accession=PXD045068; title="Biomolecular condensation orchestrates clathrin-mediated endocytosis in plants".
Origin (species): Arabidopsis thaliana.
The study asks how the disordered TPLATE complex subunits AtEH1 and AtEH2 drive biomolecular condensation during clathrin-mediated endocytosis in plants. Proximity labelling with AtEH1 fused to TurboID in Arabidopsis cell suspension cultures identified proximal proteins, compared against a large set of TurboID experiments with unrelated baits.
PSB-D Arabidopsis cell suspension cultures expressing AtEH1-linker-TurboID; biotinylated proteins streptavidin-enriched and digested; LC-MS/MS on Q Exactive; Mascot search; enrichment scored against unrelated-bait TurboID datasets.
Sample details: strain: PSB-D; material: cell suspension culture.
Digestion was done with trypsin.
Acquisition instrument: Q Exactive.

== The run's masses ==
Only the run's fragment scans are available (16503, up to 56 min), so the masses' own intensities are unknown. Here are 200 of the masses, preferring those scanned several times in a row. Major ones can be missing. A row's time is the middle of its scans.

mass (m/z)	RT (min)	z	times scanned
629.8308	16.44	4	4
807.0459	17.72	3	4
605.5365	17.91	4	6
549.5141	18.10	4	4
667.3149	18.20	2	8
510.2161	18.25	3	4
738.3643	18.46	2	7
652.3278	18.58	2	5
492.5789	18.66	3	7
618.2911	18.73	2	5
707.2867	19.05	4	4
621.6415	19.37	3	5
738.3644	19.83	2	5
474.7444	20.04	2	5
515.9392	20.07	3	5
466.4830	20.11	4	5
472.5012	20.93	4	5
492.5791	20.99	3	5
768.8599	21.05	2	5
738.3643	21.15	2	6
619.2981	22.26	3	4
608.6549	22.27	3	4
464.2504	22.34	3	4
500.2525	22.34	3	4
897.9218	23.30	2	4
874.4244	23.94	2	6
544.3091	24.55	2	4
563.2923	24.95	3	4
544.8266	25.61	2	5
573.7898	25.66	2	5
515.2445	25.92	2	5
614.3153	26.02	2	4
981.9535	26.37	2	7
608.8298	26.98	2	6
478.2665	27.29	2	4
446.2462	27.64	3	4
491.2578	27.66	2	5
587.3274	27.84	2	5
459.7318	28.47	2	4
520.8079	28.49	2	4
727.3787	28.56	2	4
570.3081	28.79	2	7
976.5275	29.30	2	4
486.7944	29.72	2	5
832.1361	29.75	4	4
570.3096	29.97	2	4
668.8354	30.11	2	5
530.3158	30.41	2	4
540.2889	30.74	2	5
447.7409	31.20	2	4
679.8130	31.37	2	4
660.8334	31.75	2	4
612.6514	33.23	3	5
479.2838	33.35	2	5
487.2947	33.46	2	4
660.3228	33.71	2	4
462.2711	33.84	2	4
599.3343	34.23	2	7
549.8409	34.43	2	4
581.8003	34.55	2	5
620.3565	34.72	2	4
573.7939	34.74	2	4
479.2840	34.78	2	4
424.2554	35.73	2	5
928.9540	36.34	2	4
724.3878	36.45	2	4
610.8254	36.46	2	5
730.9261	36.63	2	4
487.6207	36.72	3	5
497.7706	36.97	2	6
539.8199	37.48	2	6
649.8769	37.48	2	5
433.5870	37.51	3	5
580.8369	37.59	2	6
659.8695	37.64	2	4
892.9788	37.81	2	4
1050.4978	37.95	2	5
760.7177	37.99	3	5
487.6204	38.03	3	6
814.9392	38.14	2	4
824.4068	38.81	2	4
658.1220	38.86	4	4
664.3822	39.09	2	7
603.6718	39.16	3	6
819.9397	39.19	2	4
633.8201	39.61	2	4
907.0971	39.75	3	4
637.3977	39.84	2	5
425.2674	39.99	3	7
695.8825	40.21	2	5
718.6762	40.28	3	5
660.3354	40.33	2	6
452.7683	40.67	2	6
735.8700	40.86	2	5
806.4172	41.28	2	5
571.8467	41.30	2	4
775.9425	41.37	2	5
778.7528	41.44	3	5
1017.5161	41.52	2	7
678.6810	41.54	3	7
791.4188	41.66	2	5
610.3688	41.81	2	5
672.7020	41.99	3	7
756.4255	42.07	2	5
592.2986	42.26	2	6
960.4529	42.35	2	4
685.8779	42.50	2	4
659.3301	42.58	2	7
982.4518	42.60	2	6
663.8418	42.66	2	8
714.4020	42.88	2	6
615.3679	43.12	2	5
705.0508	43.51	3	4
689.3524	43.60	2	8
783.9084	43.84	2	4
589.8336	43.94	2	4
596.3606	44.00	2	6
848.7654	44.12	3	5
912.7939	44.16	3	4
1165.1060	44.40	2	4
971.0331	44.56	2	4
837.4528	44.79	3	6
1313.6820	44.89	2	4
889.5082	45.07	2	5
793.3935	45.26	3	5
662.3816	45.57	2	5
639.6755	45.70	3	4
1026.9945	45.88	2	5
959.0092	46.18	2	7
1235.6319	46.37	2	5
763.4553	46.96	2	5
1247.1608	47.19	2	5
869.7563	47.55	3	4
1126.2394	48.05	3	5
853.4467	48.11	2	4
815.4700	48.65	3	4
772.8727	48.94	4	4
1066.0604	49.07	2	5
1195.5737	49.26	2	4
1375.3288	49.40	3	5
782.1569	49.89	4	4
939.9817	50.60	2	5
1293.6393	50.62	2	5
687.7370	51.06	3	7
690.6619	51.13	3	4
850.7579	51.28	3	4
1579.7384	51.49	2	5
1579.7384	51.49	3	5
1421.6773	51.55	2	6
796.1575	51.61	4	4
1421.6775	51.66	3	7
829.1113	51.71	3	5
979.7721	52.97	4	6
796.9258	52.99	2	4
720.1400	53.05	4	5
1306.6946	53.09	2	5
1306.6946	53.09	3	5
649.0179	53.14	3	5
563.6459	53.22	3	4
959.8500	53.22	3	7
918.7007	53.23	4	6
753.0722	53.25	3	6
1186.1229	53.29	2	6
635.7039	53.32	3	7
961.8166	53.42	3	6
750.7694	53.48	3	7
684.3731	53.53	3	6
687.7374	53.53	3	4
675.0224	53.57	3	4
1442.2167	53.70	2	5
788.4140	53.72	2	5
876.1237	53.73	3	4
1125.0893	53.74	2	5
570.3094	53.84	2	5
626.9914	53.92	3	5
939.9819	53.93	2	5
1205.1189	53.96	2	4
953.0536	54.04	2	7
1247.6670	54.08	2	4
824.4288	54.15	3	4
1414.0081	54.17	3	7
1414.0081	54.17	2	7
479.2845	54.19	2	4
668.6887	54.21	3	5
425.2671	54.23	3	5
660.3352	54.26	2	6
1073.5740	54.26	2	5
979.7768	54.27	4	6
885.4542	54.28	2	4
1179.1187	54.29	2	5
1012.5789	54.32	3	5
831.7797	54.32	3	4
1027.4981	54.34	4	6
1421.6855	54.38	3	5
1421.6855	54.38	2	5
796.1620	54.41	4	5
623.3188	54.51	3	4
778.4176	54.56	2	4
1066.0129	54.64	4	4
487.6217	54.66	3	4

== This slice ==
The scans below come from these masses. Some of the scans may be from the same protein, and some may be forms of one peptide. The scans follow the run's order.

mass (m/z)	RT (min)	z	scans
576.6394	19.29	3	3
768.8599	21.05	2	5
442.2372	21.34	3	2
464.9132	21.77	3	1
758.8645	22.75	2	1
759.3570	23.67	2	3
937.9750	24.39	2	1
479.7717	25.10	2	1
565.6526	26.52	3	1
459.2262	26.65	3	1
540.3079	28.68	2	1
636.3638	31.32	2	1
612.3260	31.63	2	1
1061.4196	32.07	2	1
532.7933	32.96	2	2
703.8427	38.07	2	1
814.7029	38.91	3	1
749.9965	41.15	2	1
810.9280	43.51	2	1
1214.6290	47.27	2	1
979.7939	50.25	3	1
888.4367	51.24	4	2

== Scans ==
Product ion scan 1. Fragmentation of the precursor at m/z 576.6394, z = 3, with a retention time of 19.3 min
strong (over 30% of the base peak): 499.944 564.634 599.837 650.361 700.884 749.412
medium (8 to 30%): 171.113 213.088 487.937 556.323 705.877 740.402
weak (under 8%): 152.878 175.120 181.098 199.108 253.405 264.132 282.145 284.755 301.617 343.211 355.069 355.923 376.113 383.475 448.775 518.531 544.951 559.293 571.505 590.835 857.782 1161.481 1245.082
Putative peptide: [Acetyl]-STPTTSGSAAKPTRPAR
Assignment confidence: 0.99
Other candidates: nothing close
Interpreted peaks: internal TP-CO = 171.113; y1 = 175.120; internal TP-H2O = 181.098; internal TP = 199.108; b2-H2O = 213.088; y3 = 343.211; y8 2+ = 448.775; y15 3+ = 499.944; y11 2+ = 556.323; y12-H2O 2+ = 590.835; y12 2+ = 599.837; y13 2+ = 650.361; y14 2+ = 700.884; y15-H2O 2+ = 740.402; y15 2+ = 749.412

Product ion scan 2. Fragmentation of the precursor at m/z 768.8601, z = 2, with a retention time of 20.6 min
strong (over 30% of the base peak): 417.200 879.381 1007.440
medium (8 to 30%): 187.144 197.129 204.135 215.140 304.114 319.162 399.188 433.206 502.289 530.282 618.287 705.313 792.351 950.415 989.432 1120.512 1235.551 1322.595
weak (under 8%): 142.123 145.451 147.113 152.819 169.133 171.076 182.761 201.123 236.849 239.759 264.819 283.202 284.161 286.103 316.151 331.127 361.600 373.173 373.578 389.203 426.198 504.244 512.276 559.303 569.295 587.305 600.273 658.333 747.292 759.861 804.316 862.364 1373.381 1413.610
Putative peptide: unassigned

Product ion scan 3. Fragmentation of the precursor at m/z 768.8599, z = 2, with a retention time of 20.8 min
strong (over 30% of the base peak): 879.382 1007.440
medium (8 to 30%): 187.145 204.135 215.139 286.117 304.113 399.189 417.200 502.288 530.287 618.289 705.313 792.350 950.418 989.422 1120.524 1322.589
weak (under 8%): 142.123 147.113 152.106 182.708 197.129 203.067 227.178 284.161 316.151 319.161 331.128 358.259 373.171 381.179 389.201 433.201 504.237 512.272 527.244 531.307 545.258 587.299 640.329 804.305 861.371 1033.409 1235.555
Putative peptide: not identified

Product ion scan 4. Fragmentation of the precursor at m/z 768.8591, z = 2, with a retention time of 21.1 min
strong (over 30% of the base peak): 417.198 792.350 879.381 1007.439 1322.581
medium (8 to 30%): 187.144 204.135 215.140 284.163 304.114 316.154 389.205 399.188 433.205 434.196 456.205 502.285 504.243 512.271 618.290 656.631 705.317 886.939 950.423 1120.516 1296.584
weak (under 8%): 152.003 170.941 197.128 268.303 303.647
Putative peptide: not identified

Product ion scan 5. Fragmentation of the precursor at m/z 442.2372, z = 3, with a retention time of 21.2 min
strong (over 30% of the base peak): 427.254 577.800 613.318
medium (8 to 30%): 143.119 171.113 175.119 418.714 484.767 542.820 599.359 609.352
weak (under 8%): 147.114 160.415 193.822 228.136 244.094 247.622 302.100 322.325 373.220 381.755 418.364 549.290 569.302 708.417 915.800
Putative peptide: VAGEDGAVPRPTR
Assignment confidence: 0.99
Other candidates: nothing close
Interpreted peaks: a2 = 143.119; b2 = 171.113; y1 = 175.119; b3 = 228.136; internal DGA = 244.094; internal GED = 302.100; y3 = 373.220; y8 2+ = 427.254; y9 2+ = 484.767; y10 2+ = 549.290; y11 2+ = 577.800; y5-NH3 = 609.352; y12 2+ = 613.318; y6-NH3 = 708.417

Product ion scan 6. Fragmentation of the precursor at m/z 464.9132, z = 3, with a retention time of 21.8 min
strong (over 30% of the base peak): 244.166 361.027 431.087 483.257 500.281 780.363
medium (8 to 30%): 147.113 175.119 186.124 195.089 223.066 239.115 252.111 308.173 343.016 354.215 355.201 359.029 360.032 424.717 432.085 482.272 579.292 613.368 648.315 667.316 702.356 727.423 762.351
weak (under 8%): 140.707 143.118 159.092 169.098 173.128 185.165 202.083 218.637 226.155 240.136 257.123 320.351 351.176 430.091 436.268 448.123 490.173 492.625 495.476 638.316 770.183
Putative peptide: LGHGVDSNIQQPK
Assignment confidence: 0.99
Other candidates: nothing close
Interpreted peaks: a2 = 143.118; y1 = 147.113; y2-H2O = 226.155; y2 = 244.166; internal GHG = 252.111; b3 = 308.173; internal GHGV = 351.176; y3-H2O = 354.215; y3-NH3 = 355.201; y4-H2O = 482.272; y4-NH3 = 483.257; y4 = 500.281; b6 = 579.292; y5 = 613.368; b7-H2O = 648.315; b8-H2O = 762.351; b8 = 780.363

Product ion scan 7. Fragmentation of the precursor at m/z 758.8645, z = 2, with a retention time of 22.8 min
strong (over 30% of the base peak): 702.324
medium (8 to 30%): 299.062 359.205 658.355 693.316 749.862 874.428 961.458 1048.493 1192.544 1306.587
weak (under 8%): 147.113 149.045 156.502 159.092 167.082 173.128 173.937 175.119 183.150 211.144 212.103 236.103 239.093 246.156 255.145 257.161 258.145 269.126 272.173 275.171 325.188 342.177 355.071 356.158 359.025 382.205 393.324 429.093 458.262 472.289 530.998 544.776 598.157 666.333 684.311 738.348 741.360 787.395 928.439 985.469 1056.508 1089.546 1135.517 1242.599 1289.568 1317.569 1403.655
Putative peptide: IPNGSSSSEGEISPR
Assignment confidence: 0.99
Other candidates: nothing close
Interpreted peaks: y1 = 175.119; a2 = 183.150; b2 = 211.144; internal PN = 212.103; y2-NH3 = 255.145; internal PNG = 269.126; y2 = 272.173; b3 = 325.188; y3-NH3 = 342.177; internal PNGS = 356.158; y3 = 359.205; b4 = 382.205; y4 = 472.289; y6 = 658.355; y14-H2O 2+ = 693.316; y14 2+ = 702.324; precursor-H2O 2+ = 749.862; y7 = 787.395; y8 = 874.428; y9 = 961.458; y10 = 1048.493; y11 = 1135.517; y12 = 1192.544; y13-NH3 = 1289.568; y13 = 1306.587; y14 = 1403.655

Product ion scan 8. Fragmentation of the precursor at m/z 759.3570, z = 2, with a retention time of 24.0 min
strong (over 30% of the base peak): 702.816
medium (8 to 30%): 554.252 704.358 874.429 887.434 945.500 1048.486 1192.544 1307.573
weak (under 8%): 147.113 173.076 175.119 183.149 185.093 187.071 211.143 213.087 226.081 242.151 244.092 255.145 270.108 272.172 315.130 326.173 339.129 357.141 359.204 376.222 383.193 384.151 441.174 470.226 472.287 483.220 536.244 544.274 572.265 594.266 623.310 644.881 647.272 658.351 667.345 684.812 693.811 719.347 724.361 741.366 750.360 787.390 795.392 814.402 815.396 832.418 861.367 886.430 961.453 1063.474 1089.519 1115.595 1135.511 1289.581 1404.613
Against scan 7, this peptide measures about 0.98 Da heavier. Recurring here: that scan's y4, y6, y7, y8, y9, y10, y11 and y12. Shifted by that mass, divided by the ion's charge: scan 7's b3 to 326.173, b4 to 383.193, y13 to 1307.573, y14 to 1404.613, y14 2+ to 702.816.
Putative peptide: IPN[Deamidated]GSSSSEGEISPR
Assignment confidence: 0.99
Other candidates: nothing close
Interpreted peaks: y1 = 175.119; a2 = 183.149; internal SP = 185.093; internal EG = 187.071; b2 = 211.143; internal PN[Deamidated] = 213.087; y2-NH3 = 255.145; internal PN[Deamidated]G = 270.108; y2 = 272.172; b3 = 326.173; internal PN[Deamidated]GS = 357.141; y3 = 359.204; b4 = 383.193; b5 = 470.226; y4 = 472.287; y6 = 658.351; y14-H2O 2+ = 693.811; y14 2+ = 702.816; precursor-H2O 2+ = 750.360; y7 = 787.390; y8 = 874.429; y9 = 961.453; y10 = 1048.486; y11 = 1135.511; y12 = 1192.544; y13 = 1307.573; y14 = 1404.613

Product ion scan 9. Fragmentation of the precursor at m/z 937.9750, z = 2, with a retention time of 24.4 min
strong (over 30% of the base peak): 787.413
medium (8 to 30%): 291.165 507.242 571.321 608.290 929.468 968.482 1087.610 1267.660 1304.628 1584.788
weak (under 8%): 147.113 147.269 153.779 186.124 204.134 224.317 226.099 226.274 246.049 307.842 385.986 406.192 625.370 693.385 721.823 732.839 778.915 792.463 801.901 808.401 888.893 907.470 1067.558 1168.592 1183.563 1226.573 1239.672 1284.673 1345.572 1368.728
Putative peptide: VSDIRPGQDVTVTTDSGK
Assignment confidence: 0.99
Other candidates: nothing close
Interpreted peaks: y1 = 147.113; y2-H2O = 186.124; y2 = 204.134; y3 = 291.165; y4 = 406.192; y5 = 507.242; b5 = 571.321; y6 = 608.290; y15 2+ = 787.413; y8 = 808.401; y9 = 907.470; precursor-NH3 2+ = 929.468; b9 = 968.482; b10 = 1067.558; b11 = 1168.592; a12 = 1239.672; b12 = 1267.660; y13 = 1304.628; b13 = 1368.728; b15 = 1584.788

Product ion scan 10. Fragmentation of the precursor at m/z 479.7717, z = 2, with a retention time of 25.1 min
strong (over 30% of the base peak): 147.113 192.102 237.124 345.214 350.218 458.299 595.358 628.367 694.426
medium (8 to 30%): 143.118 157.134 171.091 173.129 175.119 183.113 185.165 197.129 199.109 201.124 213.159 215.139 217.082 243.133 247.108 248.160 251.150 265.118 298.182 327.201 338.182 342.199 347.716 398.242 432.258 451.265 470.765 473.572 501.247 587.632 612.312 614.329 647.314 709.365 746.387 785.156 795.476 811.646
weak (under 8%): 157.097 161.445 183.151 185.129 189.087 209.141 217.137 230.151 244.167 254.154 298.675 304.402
Putative peptide: YTVHLPTK
Assignment confidence: 0.99
Other candidates: nothing close
Interpreted peaks: y1 = 147.113; internal TV-CO = 173.129; internal TV-H2O = 183.113; internal PT = 199.109; internal TV = 201.124; y2-H2O = 230.151; a2 = 237.124; b2-H2O = 247.108; y2 = 248.160; internal HL = 251.150; b2 = 265.118; y5 2+ = 298.182; y3-H2O = 327.201; internal TVH = 338.182; y3 = 345.214; y6 2+ = 347.716; internal VHL = 350.218; y7 2+ = 398.242; internal TVHL = 451.265; y4 = 458.299; precursor-H2O 2+ = 470.765; b4 = 501.247; y5 = 595.358; b5 = 614.329; y6 = 694.426; y7 = 795.476

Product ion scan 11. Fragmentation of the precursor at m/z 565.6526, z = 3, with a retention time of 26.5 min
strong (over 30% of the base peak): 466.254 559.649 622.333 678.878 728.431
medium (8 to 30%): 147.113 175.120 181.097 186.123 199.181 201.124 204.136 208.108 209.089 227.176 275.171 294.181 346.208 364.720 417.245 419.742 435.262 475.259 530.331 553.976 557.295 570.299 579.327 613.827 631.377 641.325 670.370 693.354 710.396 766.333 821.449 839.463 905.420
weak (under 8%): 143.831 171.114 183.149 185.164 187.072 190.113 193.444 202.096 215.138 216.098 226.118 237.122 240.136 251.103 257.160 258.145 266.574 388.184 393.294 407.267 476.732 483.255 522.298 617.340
Putative peptide: QPILSGDKQPTLAAAGK
Assignment confidence: 0.99
Other candidates: nothing close
Interpreted peaks: y1 = 147.113; y2-H2O = 186.123; internal IL-CO = 199.181; internal LS = 201.124; y2 = 204.136; b2-H2O = 208.108; b2-NH3 = 209.089; internal TL = 215.138; b2 = 226.118; internal IL = 227.176; y3-H2O = 257.160; y3-NH3 = 258.145; y3 = 275.171; y4 = 346.208; y8 2+ = 364.720; internal SGDK = 388.184; y5 = 417.245; y9-H2O 2+ = 419.742; b4-NH3 = 435.262; b9-H2O 2+ = 475.259; b5-NH3 = 522.298; y6 = 530.331; precursor-H2O 3+ = 559.649; y13-NH3 2+ = 613.827; y13 2+ = 622.333; y7 = 631.377; y14-NH3 2+ = 670.370; y14 2+ = 678.878; b7-H2O = 693.354; y8 = 728.431; b8-H2O = 821.449; b8 = 839.463

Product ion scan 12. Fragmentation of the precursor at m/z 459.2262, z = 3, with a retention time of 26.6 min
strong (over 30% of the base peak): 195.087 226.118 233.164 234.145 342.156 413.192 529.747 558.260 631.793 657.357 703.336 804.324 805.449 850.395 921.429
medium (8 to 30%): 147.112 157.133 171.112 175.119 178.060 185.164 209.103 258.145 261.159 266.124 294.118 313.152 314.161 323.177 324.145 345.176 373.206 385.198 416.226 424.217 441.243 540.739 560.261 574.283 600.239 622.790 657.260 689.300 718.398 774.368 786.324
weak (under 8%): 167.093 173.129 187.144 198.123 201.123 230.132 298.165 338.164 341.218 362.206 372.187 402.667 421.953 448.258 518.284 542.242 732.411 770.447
Putative peptide: IFGHAFEDPQSK
Assignment confidence: 0.99
Other candidates: nothing close
Interpreted peaks: y1 = 147.112; internal GH-CO = 167.093; internal GH = 195.087; internal PQ-CO = 198.123; internal HA = 209.103; internal PQ = 226.118; y4 2+ = 230.132; a2 = 233.164; y2 = 234.145; b2 = 261.159; internal GHA = 266.124; internal PQS = 313.152; internal FGH = 342.156; y3-NH3 = 345.176; y3 = 362.206; internal FGHA = 413.192; y4-H2O = 441.243; y9 2+ = 529.747; y10 2+ = 558.260; y5 = 574.283; y11-H2O 2+ = 622.790; y11 2+ = 631.793; y6 = 703.336; y7 = 850.395; y8 = 921.429

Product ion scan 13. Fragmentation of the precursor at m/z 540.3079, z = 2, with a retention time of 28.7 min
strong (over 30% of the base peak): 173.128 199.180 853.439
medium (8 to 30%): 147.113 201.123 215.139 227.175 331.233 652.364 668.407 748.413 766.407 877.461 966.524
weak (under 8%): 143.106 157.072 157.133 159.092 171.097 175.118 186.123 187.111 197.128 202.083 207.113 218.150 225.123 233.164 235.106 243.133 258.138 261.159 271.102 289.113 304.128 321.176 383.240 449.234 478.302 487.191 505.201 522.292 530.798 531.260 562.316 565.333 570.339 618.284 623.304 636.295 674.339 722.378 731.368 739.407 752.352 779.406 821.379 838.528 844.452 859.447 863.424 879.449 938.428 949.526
Putative peptide: LLSNSSFLAK
Assignment confidence: 0.99
Other candidates: nothing close
Interpreted peaks: y1 = 147.113; a2 = 199.180; y2-NH3 = 201.123; internal SN = 202.083; internal SF-CO = 207.113; y2 = 218.150; b2 = 227.175; internal FL-CO = 233.164; internal SF = 235.106; internal FL = 261.159; internal SNS-H2O = 271.102; internal SNS = 289.113; y3 = 331.233; y4 = 478.302; y5 = 565.333; y6 = 652.364; b7-H2O = 731.368; y7 = 766.407; b8-H2O = 844.452; y8 = 853.439; y9 = 966.524

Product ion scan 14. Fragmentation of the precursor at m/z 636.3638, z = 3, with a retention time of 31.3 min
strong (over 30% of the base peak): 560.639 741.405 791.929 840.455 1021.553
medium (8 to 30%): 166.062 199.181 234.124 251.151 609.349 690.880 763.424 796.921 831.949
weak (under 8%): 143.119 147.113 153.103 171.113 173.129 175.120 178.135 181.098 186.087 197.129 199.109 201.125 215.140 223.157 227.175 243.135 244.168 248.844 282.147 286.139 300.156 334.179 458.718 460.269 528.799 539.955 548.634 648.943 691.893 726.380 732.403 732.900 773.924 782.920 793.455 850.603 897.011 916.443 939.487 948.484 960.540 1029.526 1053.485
Putative peptide: ILPTTYGQLRPPLGSHR with an M+1 precursor
Assignment confidence: 0.99
Other candidates: nothing close
Interpreted peaks: internal LG-CO = 143.119; internal LG = 171.113; y1 = 175.120; internal PT-H2O = 181.098; internal GQ = 186.087; internal PT = 199.109; a2 = 199.181; b2 = 227.175; internal PTT-H2O = 282.147; internal PTT = 300.156; y8 2+ = 460.269; y15 3+ = 560.639; y11 2+ = 609.349; y12 2+ = 690.880; y13-H2O 2+ = 732.403; y13-H2O 2+ isotope = 732.900; y13 2+ = 741.405; y7 = 763.424; y14-H2O 2+ = 782.920; y14 2+ = 791.929; y15-NH3 2+ = 831.949; y15 2+ = 840.455

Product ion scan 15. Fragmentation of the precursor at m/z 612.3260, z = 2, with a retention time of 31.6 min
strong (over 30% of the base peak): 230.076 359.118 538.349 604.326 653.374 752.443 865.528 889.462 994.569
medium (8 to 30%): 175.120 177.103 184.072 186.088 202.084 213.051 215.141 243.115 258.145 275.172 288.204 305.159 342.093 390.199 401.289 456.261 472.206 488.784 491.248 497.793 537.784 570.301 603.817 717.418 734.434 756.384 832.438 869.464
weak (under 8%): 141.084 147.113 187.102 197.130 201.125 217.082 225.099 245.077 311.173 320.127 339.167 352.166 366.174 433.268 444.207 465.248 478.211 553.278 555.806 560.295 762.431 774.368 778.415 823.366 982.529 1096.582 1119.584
Putative peptide: NDEIVDHLLR
Assignment confidence: 0.90
Other candidates: nothing close
Interpreted peaks: y1 = 175.120; a2 = 202.084; b2-NH3 = 213.051; internal DE-CO = 217.082; b2 = 230.076; internal DE = 245.077; y2 = 288.204; b3-NH3 = 342.093; b3 = 359.118; y3 = 401.289; y7 2+ = 433.268; a4 = 444.207; internal IVDH = 465.248; b4 = 472.206; y8-H2O 2+ = 488.784; y8 2+ = 497.793; y4 = 538.349; precursor-NH3 2+ = 603.817; y5 = 653.374; y6-H2O = 734.434; y6 = 752.443; b7 = 823.366; y7 = 865.528; y8 = 994.569

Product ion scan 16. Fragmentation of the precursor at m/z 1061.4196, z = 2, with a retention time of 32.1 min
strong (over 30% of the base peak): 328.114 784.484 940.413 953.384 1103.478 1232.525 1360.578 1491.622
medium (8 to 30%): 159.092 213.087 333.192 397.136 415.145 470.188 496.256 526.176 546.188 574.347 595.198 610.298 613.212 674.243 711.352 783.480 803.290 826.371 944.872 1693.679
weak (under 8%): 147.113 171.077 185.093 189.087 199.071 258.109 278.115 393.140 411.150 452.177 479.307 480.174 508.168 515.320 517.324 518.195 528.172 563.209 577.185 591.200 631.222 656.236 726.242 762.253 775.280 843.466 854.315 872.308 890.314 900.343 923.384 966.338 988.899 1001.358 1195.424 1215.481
Putative peptide: ESPDDSMQEYNDTNYWK
Assignment confidence: 0.99
Other candidates: nothing close
Interpreted peaks: y1 = 147.113; immonium W = 159.092; internal SP = 185.093; a2 = 189.087; b2-H2O = 199.071; internal PD = 213.087; internal QE = 258.109; internal YN = 278.115; internal PDD = 328.114; y2 = 333.192; internal YND = 393.140; b4-H2O = 411.150; internal SPDD = 415.145; y3 = 496.256; b5-H2O = 526.176; internal PDDSM = 546.188; y4 = 610.298; b6-H2O = 613.212; b6 = 631.222; internal PDDSMQ = 674.243; y5 = 711.352; b7 = 762.253; y6 = 826.371; b8-H2O = 872.308; b8 = 890.314; y7-NH3 = 923.384; y7 = 940.413; y15-NH3 2+ = 944.872; y15 2+ = 953.384; b9-H2O = 1001.358; y8 = 1103.478; y9-NH3 = 1215.481; y9 = 1232.525; y10 = 1360.578; y11 = 1491.622; y13 = 1693.679

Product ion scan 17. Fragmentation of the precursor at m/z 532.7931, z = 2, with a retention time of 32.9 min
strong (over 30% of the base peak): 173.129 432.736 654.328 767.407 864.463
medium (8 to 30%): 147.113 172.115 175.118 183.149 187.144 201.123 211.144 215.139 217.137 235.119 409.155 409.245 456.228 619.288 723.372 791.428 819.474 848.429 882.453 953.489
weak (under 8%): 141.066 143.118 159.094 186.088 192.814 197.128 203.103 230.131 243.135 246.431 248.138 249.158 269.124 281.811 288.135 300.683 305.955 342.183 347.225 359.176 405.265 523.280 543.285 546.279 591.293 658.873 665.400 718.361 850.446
Putative peptide: TVPLMNYVK
Assignment confidence: 0.99
Other candidates: nothing close
Interpreted peaks: y1 = 147.113; a2 = 173.129; internal PL-CO = 183.149; internal VP = 197.128; b2 = 201.123; internal PL = 211.144; internal PLM = 342.183; internal LMN = 359.176; internal MNY = 409.155; y3 = 409.245; y7 2+ = 432.736; internal PLMN = 456.228; internal PLMNY = 619.288; y5 = 654.328; internal PLMNYV = 718.361; y6 = 767.407; y7 = 864.463

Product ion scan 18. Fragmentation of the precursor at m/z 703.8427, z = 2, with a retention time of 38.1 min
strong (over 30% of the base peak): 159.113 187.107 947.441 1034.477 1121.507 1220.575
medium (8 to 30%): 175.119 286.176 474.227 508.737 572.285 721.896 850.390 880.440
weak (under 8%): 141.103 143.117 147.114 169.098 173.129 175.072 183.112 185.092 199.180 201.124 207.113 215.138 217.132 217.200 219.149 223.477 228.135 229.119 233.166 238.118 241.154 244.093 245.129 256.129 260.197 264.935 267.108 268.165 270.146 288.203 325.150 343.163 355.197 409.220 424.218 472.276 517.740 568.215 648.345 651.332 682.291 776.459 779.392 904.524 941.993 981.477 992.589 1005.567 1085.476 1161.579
Putative peptide: SVVSSPFMYSFR
Assignment confidence: 0.99
Other candidates: nothing close
Interpreted peaks: a2 = 159.113; b2-H2O = 169.098; internal SS = 175.072; y1 = 175.119; internal SP = 185.092; b2 = 187.107; internal PF-CO = 217.132; internal PF = 245.129; b3-H2O = 268.165; b3 = 286.176; b4-H2O = 355.197; y3 = 409.220; y7 2+ = 474.227; y8-H2O 2+ = 508.737; y8 2+ = 517.740; y4 = 572.285; y6 = 850.390; y7 = 947.441; y8 = 1034.477; y9 = 1121.507; y10 = 1220.575

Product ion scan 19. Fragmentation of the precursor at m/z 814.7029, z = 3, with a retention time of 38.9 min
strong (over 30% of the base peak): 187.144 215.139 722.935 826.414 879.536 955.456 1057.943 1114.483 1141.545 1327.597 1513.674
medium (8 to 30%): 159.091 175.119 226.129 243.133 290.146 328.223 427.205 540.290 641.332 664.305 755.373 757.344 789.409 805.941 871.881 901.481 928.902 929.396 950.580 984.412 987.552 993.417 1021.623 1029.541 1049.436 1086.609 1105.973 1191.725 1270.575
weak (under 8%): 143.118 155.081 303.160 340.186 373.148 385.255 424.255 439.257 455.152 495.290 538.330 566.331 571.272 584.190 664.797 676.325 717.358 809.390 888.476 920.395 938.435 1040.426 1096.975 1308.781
Putative peptide: TLLEENNDWGEWEANTLHDR
Assignment confidence: 0.99
Other candidates: nothing close
Interpreted peaks: immonium W = 159.091; y1 = 175.119; a2 = 187.144; b2 = 215.139; internal LE = 243.133; y2 = 290.146; b3 = 328.223; internal WGE = 373.148; y3 = 427.205; b4-H2O = 439.257; y4 = 540.290; y9 2+ = 571.272; y5 = 641.332; y11 2+ = 664.305; y6 = 755.373; y12 2+ = 757.344; y7-NH3 = 809.390; y7 = 826.414; y14 2+ = 871.881; y15-NH3 2+ = 920.395; y15 2+ = 928.902; y8-NH3 = 938.435; y8 = 955.456; y16-H2O 2+ = 984.412; y16 2+ = 993.417; y17-NH3 2+ = 1049.436; y17 2+ = 1057.943; y18-NH3 2+ = 1105.973; y18 2+ = 1114.483; y9 = 1141.545; y10 = 1270.575; y11 = 1327.597; y12 = 1513.674

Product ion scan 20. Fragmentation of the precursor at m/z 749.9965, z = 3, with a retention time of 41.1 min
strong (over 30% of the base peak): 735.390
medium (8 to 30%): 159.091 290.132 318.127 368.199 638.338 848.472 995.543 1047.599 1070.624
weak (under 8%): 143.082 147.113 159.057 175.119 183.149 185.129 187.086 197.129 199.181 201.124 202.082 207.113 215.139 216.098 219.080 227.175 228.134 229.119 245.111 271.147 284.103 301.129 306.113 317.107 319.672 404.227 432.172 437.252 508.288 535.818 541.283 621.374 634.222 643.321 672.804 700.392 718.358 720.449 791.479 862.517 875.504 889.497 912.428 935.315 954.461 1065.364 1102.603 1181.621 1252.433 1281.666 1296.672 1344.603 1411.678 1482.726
Putative peptide: MWNSDMADDWFIPPHAASR with an M+1 precursor
Assignment confidence: 0.99
Other candidates: nothing close
Interpreted peaks: internal AA = 143.082; immonium W = 159.091; y1 = 175.119; internal NS = 202.082; y5 2+ = 271.147; a2 = 290.132; internal WN = 301.129; internal NSD = 317.107; b2 = 318.127; y6 2+ = 319.672; y7 2+ = 368.199; y4 = 404.227; b3 = 432.172; y5 = 541.283; b5 = 634.222; y6 = 638.338; y7-NH3 = 718.358; y7 = 735.390; y8 = 848.472; y9 = 995.543; y10 = 1181.621; b10 = 1252.433; y12 = 1411.678; y13 = 1482.726

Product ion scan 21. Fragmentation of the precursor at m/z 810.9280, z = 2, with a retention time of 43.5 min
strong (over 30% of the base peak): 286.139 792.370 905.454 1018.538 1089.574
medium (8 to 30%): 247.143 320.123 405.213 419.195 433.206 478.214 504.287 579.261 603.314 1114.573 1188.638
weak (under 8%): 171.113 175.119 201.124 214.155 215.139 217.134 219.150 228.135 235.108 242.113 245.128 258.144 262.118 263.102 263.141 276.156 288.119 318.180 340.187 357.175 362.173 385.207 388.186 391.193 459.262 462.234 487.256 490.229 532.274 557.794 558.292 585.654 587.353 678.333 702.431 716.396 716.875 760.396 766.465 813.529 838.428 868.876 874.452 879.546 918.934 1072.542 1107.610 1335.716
Putative peptide: LGDFVALLNVTSDEK
Assignment confidence: 0.99
Other candidates: nothing close
Interpreted peaks: b2 = 171.113; internal VT = 201.124; internal FV-CO = 219.150; internal LN = 228.135; internal DF-CO = 235.108; internal FV = 247.143; a3 = 258.144; internal DF = 263.102; y2 = 276.156; b3 = 286.139; internal FVA = 318.180; internal GDF = 320.123; internal DFV = 362.173; a4 = 405.213; internal GDFV = 419.195; b4 = 433.206; y4 = 478.214; b5 = 532.274; y5 = 579.261; b6 = 603.314; y6 = 678.333; b7 = 716.396; y13-H2O 2+ = 716.875; y7 = 792.370; y8 = 905.454; y9 = 1018.538; y10-NH3 = 1072.542; y10 = 1089.574; y11 = 1188.638; y12 = 1335.716

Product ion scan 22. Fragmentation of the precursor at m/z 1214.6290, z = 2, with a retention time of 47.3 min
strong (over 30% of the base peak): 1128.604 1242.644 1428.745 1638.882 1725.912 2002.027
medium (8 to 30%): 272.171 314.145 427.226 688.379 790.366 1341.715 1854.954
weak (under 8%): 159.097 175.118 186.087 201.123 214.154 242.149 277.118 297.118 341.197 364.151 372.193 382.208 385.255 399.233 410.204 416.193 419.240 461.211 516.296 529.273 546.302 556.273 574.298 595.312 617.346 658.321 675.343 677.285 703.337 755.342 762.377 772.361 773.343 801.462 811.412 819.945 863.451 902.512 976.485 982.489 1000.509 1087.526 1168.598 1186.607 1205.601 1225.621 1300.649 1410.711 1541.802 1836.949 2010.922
Putative peptide: GQQIFESPISVNPETIATMLPR
Assignment confidence: 0.99
Other candidates: nothing close
Interpreted peaks: y1 = 175.118; b2 = 186.087; internal IS = 201.123; internal QI-CO = 214.154; internal QI = 242.149; y2 = 272.171; internal FE = 277.118; b3-NH3 = 297.118; b3 = 314.145; internal FES = 364.151; y3 = 385.255; a4 = 399.233; b4-NH3 = 410.204; b4 = 427.226; y4 = 516.296; a5 = 546.302; b5 = 574.298; y5 = 617.346; a6 = 675.343; y6 = 688.379; b6 = 703.337; a7 = 762.377; b7-H2O = 772.361; b7-NH3 = 773.343; b7 = 790.366; y7 = 801.462; y15 2+ = 819.945; y8 = 902.512; b9-H2O = 982.489; b9 = 1000.509; y10 = 1128.604; b11-H2O = 1168.598; b11 = 1186.607; y11-NH3 = 1225.621; y11 = 1242.644; b12 = 1300.649; y12 = 1341.715; y13 = 1428.745; y15 = 1638.882; y16 = 1725.912; y17-H2O = 1836.949; y17 = 1854.954; y18 = 2002.027

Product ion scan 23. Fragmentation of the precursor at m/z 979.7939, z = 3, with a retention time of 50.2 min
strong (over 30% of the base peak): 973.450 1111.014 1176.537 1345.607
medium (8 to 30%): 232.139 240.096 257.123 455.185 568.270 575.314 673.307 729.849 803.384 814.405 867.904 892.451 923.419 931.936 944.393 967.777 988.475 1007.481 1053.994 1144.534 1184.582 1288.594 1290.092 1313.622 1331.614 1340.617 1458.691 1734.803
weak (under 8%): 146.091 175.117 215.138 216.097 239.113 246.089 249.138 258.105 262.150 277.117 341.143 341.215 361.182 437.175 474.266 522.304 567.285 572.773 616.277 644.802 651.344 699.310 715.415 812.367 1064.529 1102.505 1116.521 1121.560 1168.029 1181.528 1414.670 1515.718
Putative peptide: QQTNLMNMLQEFIGGSHDSMVTLEGR with an M+1 precursor
Assignment confidence: 0.99
Other candidates: nothing close
Interpreted peaks: y1 = 175.117; internal TL = 215.138; internal TN = 216.097; y2 = 232.139; b2-H2O = 239.113; b2-NH3 = 240.096; internal MN = 246.089; b2 = 257.123; internal QE = 258.105; internal EF = 277.117; b3-NH3 = 341.143; y3 = 361.182; b4-NH3 = 455.185; y4 = 474.266; b5-H2O = 567.285; b5-NH3 = 568.270; y10 2+ = 572.773; y5 = 575.314; y12 2+ = 644.802; y13 2+ = 673.307; b6-NH3 = 699.310; y14 2+ = 729.849; y15 2+ = 803.384; b7-H2O = 812.367; y16 2+ = 867.904; y8 = 892.451; y17-NH3 2+ = 923.419; y17 2+ = 931.936; b8-NH3 = 944.393; precursor-H2O 3+ = 973.450; y18 2+ = 988.475; y9 = 1007.481; y19 2+ = 1053.994; y20-NH3 2+ = 1102.505; y20 2+ = 1111.014; y10 = 1144.534; y21-NH3 2+ = 1168.029; y21 2+ = 1176.537; b21 2+ = 1181.528; y12 = 1288.594; y23 2+ = 1290.092; b11 = 1331.614; y24 2+ = 1340.617; y13 = 1345.607; y14 = 1458.691; y16 = 1734.803

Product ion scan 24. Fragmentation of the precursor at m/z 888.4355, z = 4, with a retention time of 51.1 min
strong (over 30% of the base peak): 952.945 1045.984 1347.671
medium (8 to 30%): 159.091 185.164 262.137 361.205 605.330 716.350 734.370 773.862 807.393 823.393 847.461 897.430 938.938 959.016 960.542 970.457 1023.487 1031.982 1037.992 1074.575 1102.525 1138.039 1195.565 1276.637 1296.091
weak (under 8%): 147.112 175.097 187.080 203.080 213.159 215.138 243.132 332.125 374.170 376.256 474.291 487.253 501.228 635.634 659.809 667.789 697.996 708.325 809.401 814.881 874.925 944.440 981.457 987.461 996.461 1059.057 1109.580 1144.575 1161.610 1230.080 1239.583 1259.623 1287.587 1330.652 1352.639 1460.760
Putative peptide: LVGADDHVYPNHLDVMQWLADSNLLEMIVDK
Assignment confidence: 0.99
Other candidates: nothing close
Interpreted peaks: y1 = 147.112; immonium W = 159.091; a2 = 185.164; b2 = 213.159; internal LE-CO = 215.138; internal LE = 243.132; y2 = 262.137; y3 = 361.205; internal LEM = 374.170; y4 = 474.291; internal LLEM = 487.253; y5 = 605.330; b17 3+ = 635.634; b12 2+ = 659.809; b7 = 708.325; b13 2+ = 716.350; y6 = 734.370; b14 2+ = 773.862; b8 = 807.393; b15-NH3 2+ = 814.881; b15 2+ = 823.393; y7 = 847.461; b17-NH3 2+ = 944.440; b17 2+ = 952.945; y8 = 960.542; b9 = 970.457; b18 2+ = 1045.984; y9 = 1074.575; b19 2+ = 1102.525; b20 2+ = 1138.039; y10-NH3 = 1144.575; y10 = 1161.610; b21 2+ = 1195.565; b22-H2O 2+ = 1230.080; y11-NH3 = 1259.623; y11 = 1276.637; b23-NH3 2+ = 1287.587; b23 2+ = 1296.091; y12-NH3 = 1330.652; y12 = 1347.671; b24 2+ = 1352.639; y13 = 1460.760

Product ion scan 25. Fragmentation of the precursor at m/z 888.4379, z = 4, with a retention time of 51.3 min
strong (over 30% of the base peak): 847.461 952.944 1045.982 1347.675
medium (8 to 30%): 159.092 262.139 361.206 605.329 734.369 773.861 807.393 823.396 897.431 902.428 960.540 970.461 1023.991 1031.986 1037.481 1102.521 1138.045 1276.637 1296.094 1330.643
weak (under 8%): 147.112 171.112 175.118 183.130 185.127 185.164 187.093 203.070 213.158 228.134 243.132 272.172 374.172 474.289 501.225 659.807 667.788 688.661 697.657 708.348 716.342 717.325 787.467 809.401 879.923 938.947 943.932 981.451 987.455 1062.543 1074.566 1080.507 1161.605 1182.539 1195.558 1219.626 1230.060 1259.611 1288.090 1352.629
The same precursor as scan 24 and at about the same time. Shared peaks include that scan's y5, y6, y7, y8, y9, y10, y11 and y12.
Putative peptide: LVGADDHVYPNHLDVMQWLADSNLLEMIVDK
Assignment confidence: 0.99
Other candidates: nothing close
Interpreted peaks: y1 = 147.112; immonium W = 159.092; internal LA = 185.127; a2 = 185.164; b2 = 213.158; internal NL = 228.134; internal LE = 243.132; y2 = 262.139; y3 = 361.206; internal LEM = 374.172; y4 = 474.289; y5 = 605.329; b12 2+ = 659.807; b18 3+ = 697.657; b13 2+ = 716.342; y6 = 734.369; b14 2+ = 773.861; b8 = 807.393; b15 2+ = 823.396; y7 = 847.461; b17-H2O 2+ = 943.932; b17 2+ = 952.944; y8 = 960.540; b9 = 970.461; b18-NH3 2+ = 1037.481; b18 2+ = 1045.982; y9 = 1074.566; b19 2+ = 1102.521; b20 2+ = 1138.045; y10 = 1161.605; b21 2+ = 1195.558; b22-H2O 2+ = 1230.060; y11-NH3 = 1259.611; y11 = 1276.637; b23 2+ = 1296.094; y12-NH3 = 1330.643; y12 = 1347.675; b24 2+ = 1352.629

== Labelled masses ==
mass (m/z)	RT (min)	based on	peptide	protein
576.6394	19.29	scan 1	[Acetyl]-STPTTSGSAAKPTRPAR	TOR1
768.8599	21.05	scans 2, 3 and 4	not assigned	-
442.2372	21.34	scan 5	VAGEDGAVPRPTR	TOR1
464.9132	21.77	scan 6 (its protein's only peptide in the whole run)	LGHGVDSNIQQPK	hypothetical protein (A0A7G2F6Y8) (rests on one peptide)
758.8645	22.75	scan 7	IPNGSSSSEGEISPR	SIT4 phosphatase-associated family protein (F4J5I0)
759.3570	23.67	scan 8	IPN[Deamidated]GSSSSEGEISPR	SIT4 phosphatase-associated family protein (F4J5I0)
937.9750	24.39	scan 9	VSDIRPGQDVTVTTDSGK	ACO2
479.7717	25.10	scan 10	YTVHLPTK	ACO2
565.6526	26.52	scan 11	QPILSGDKQPTLAAAGK	SIT4 phosphatase-associated family protein (F4J5I0)
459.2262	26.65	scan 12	IFGHAFEDPQSK	SIT4 phosphatase-associated family protein (F4J5I0)
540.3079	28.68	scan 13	LLSNSSFLAK	TOR1
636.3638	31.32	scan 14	ILPTTYGQLRPPLGSHR with an M+1 precursor	SIT4 phosphatase-associated family protein (F4J5I0)
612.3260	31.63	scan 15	NDEIVDHLLR	SIT4 phosphatase-associated family protein (F4J5I0)
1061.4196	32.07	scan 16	ESPDDSMQEYNDTNYWK	SIT4 phosphatase-associated family protein (F4J5I0)
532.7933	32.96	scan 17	TVPLMNYVK	SIT4 phosphatase-associated family protein (F4J5I0)
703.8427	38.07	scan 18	SVVSSPFMYSFR	SIT4 phosphatase-associated family protein (F4J5I0)
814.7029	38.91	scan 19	TLLEENNDWGEWEANTLHDR	SIT4 phosphatase-associated family protein (F4J5I0)
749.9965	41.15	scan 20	MWNSDMADDWFIPPHAASR with an M+1 precursor	TOR1
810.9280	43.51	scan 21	LGDFVALLNVTSDEK	SIT4 phosphatase-associated family protein (F4J5I0)
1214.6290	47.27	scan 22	GQQIFESPISVNPETIATMLPR	SIT4 phosphatase-associated family protein (F4J5I0)
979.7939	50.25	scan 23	QQTNLMNMLQEFIGGSHDSMVTLEGR with an M+1 precursor	TOR1
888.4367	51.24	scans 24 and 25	LVGADDHVYPNHLDVMQWLADSNLLEMIVDK	SIT4 phosphatase-associated family protein (F4J5I0)

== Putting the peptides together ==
- Scans 1, 5, 13, 20 and 23: 5 peptides of Microtubule-associated protein TORTIFOLIA1 (TOR1, Q9T041). These scans cover residues 2-18, 220-229, 520-545, 608-626 and 687-699 of its 864 residues.
- Scans 7, 8, 11, 12, 14, 15, 16, 17, 18, 19, 21, 22, 24 and 25: 12 peptides of SIT4 phosphatase-associated family protein (At3g45190, F4J5I0). These scans cover residues 137-145, 170-200, 241-252, 271-336, 396-405, 419-435, 465-484, 697-711 and 764-780 of its 789 residues.
- Scans 9 and 10: 2 peptides of Aconitate hydratase 2, mitochondrial (ACO2, Q94A28). These scans cover residues 937-962 of its 995 residues.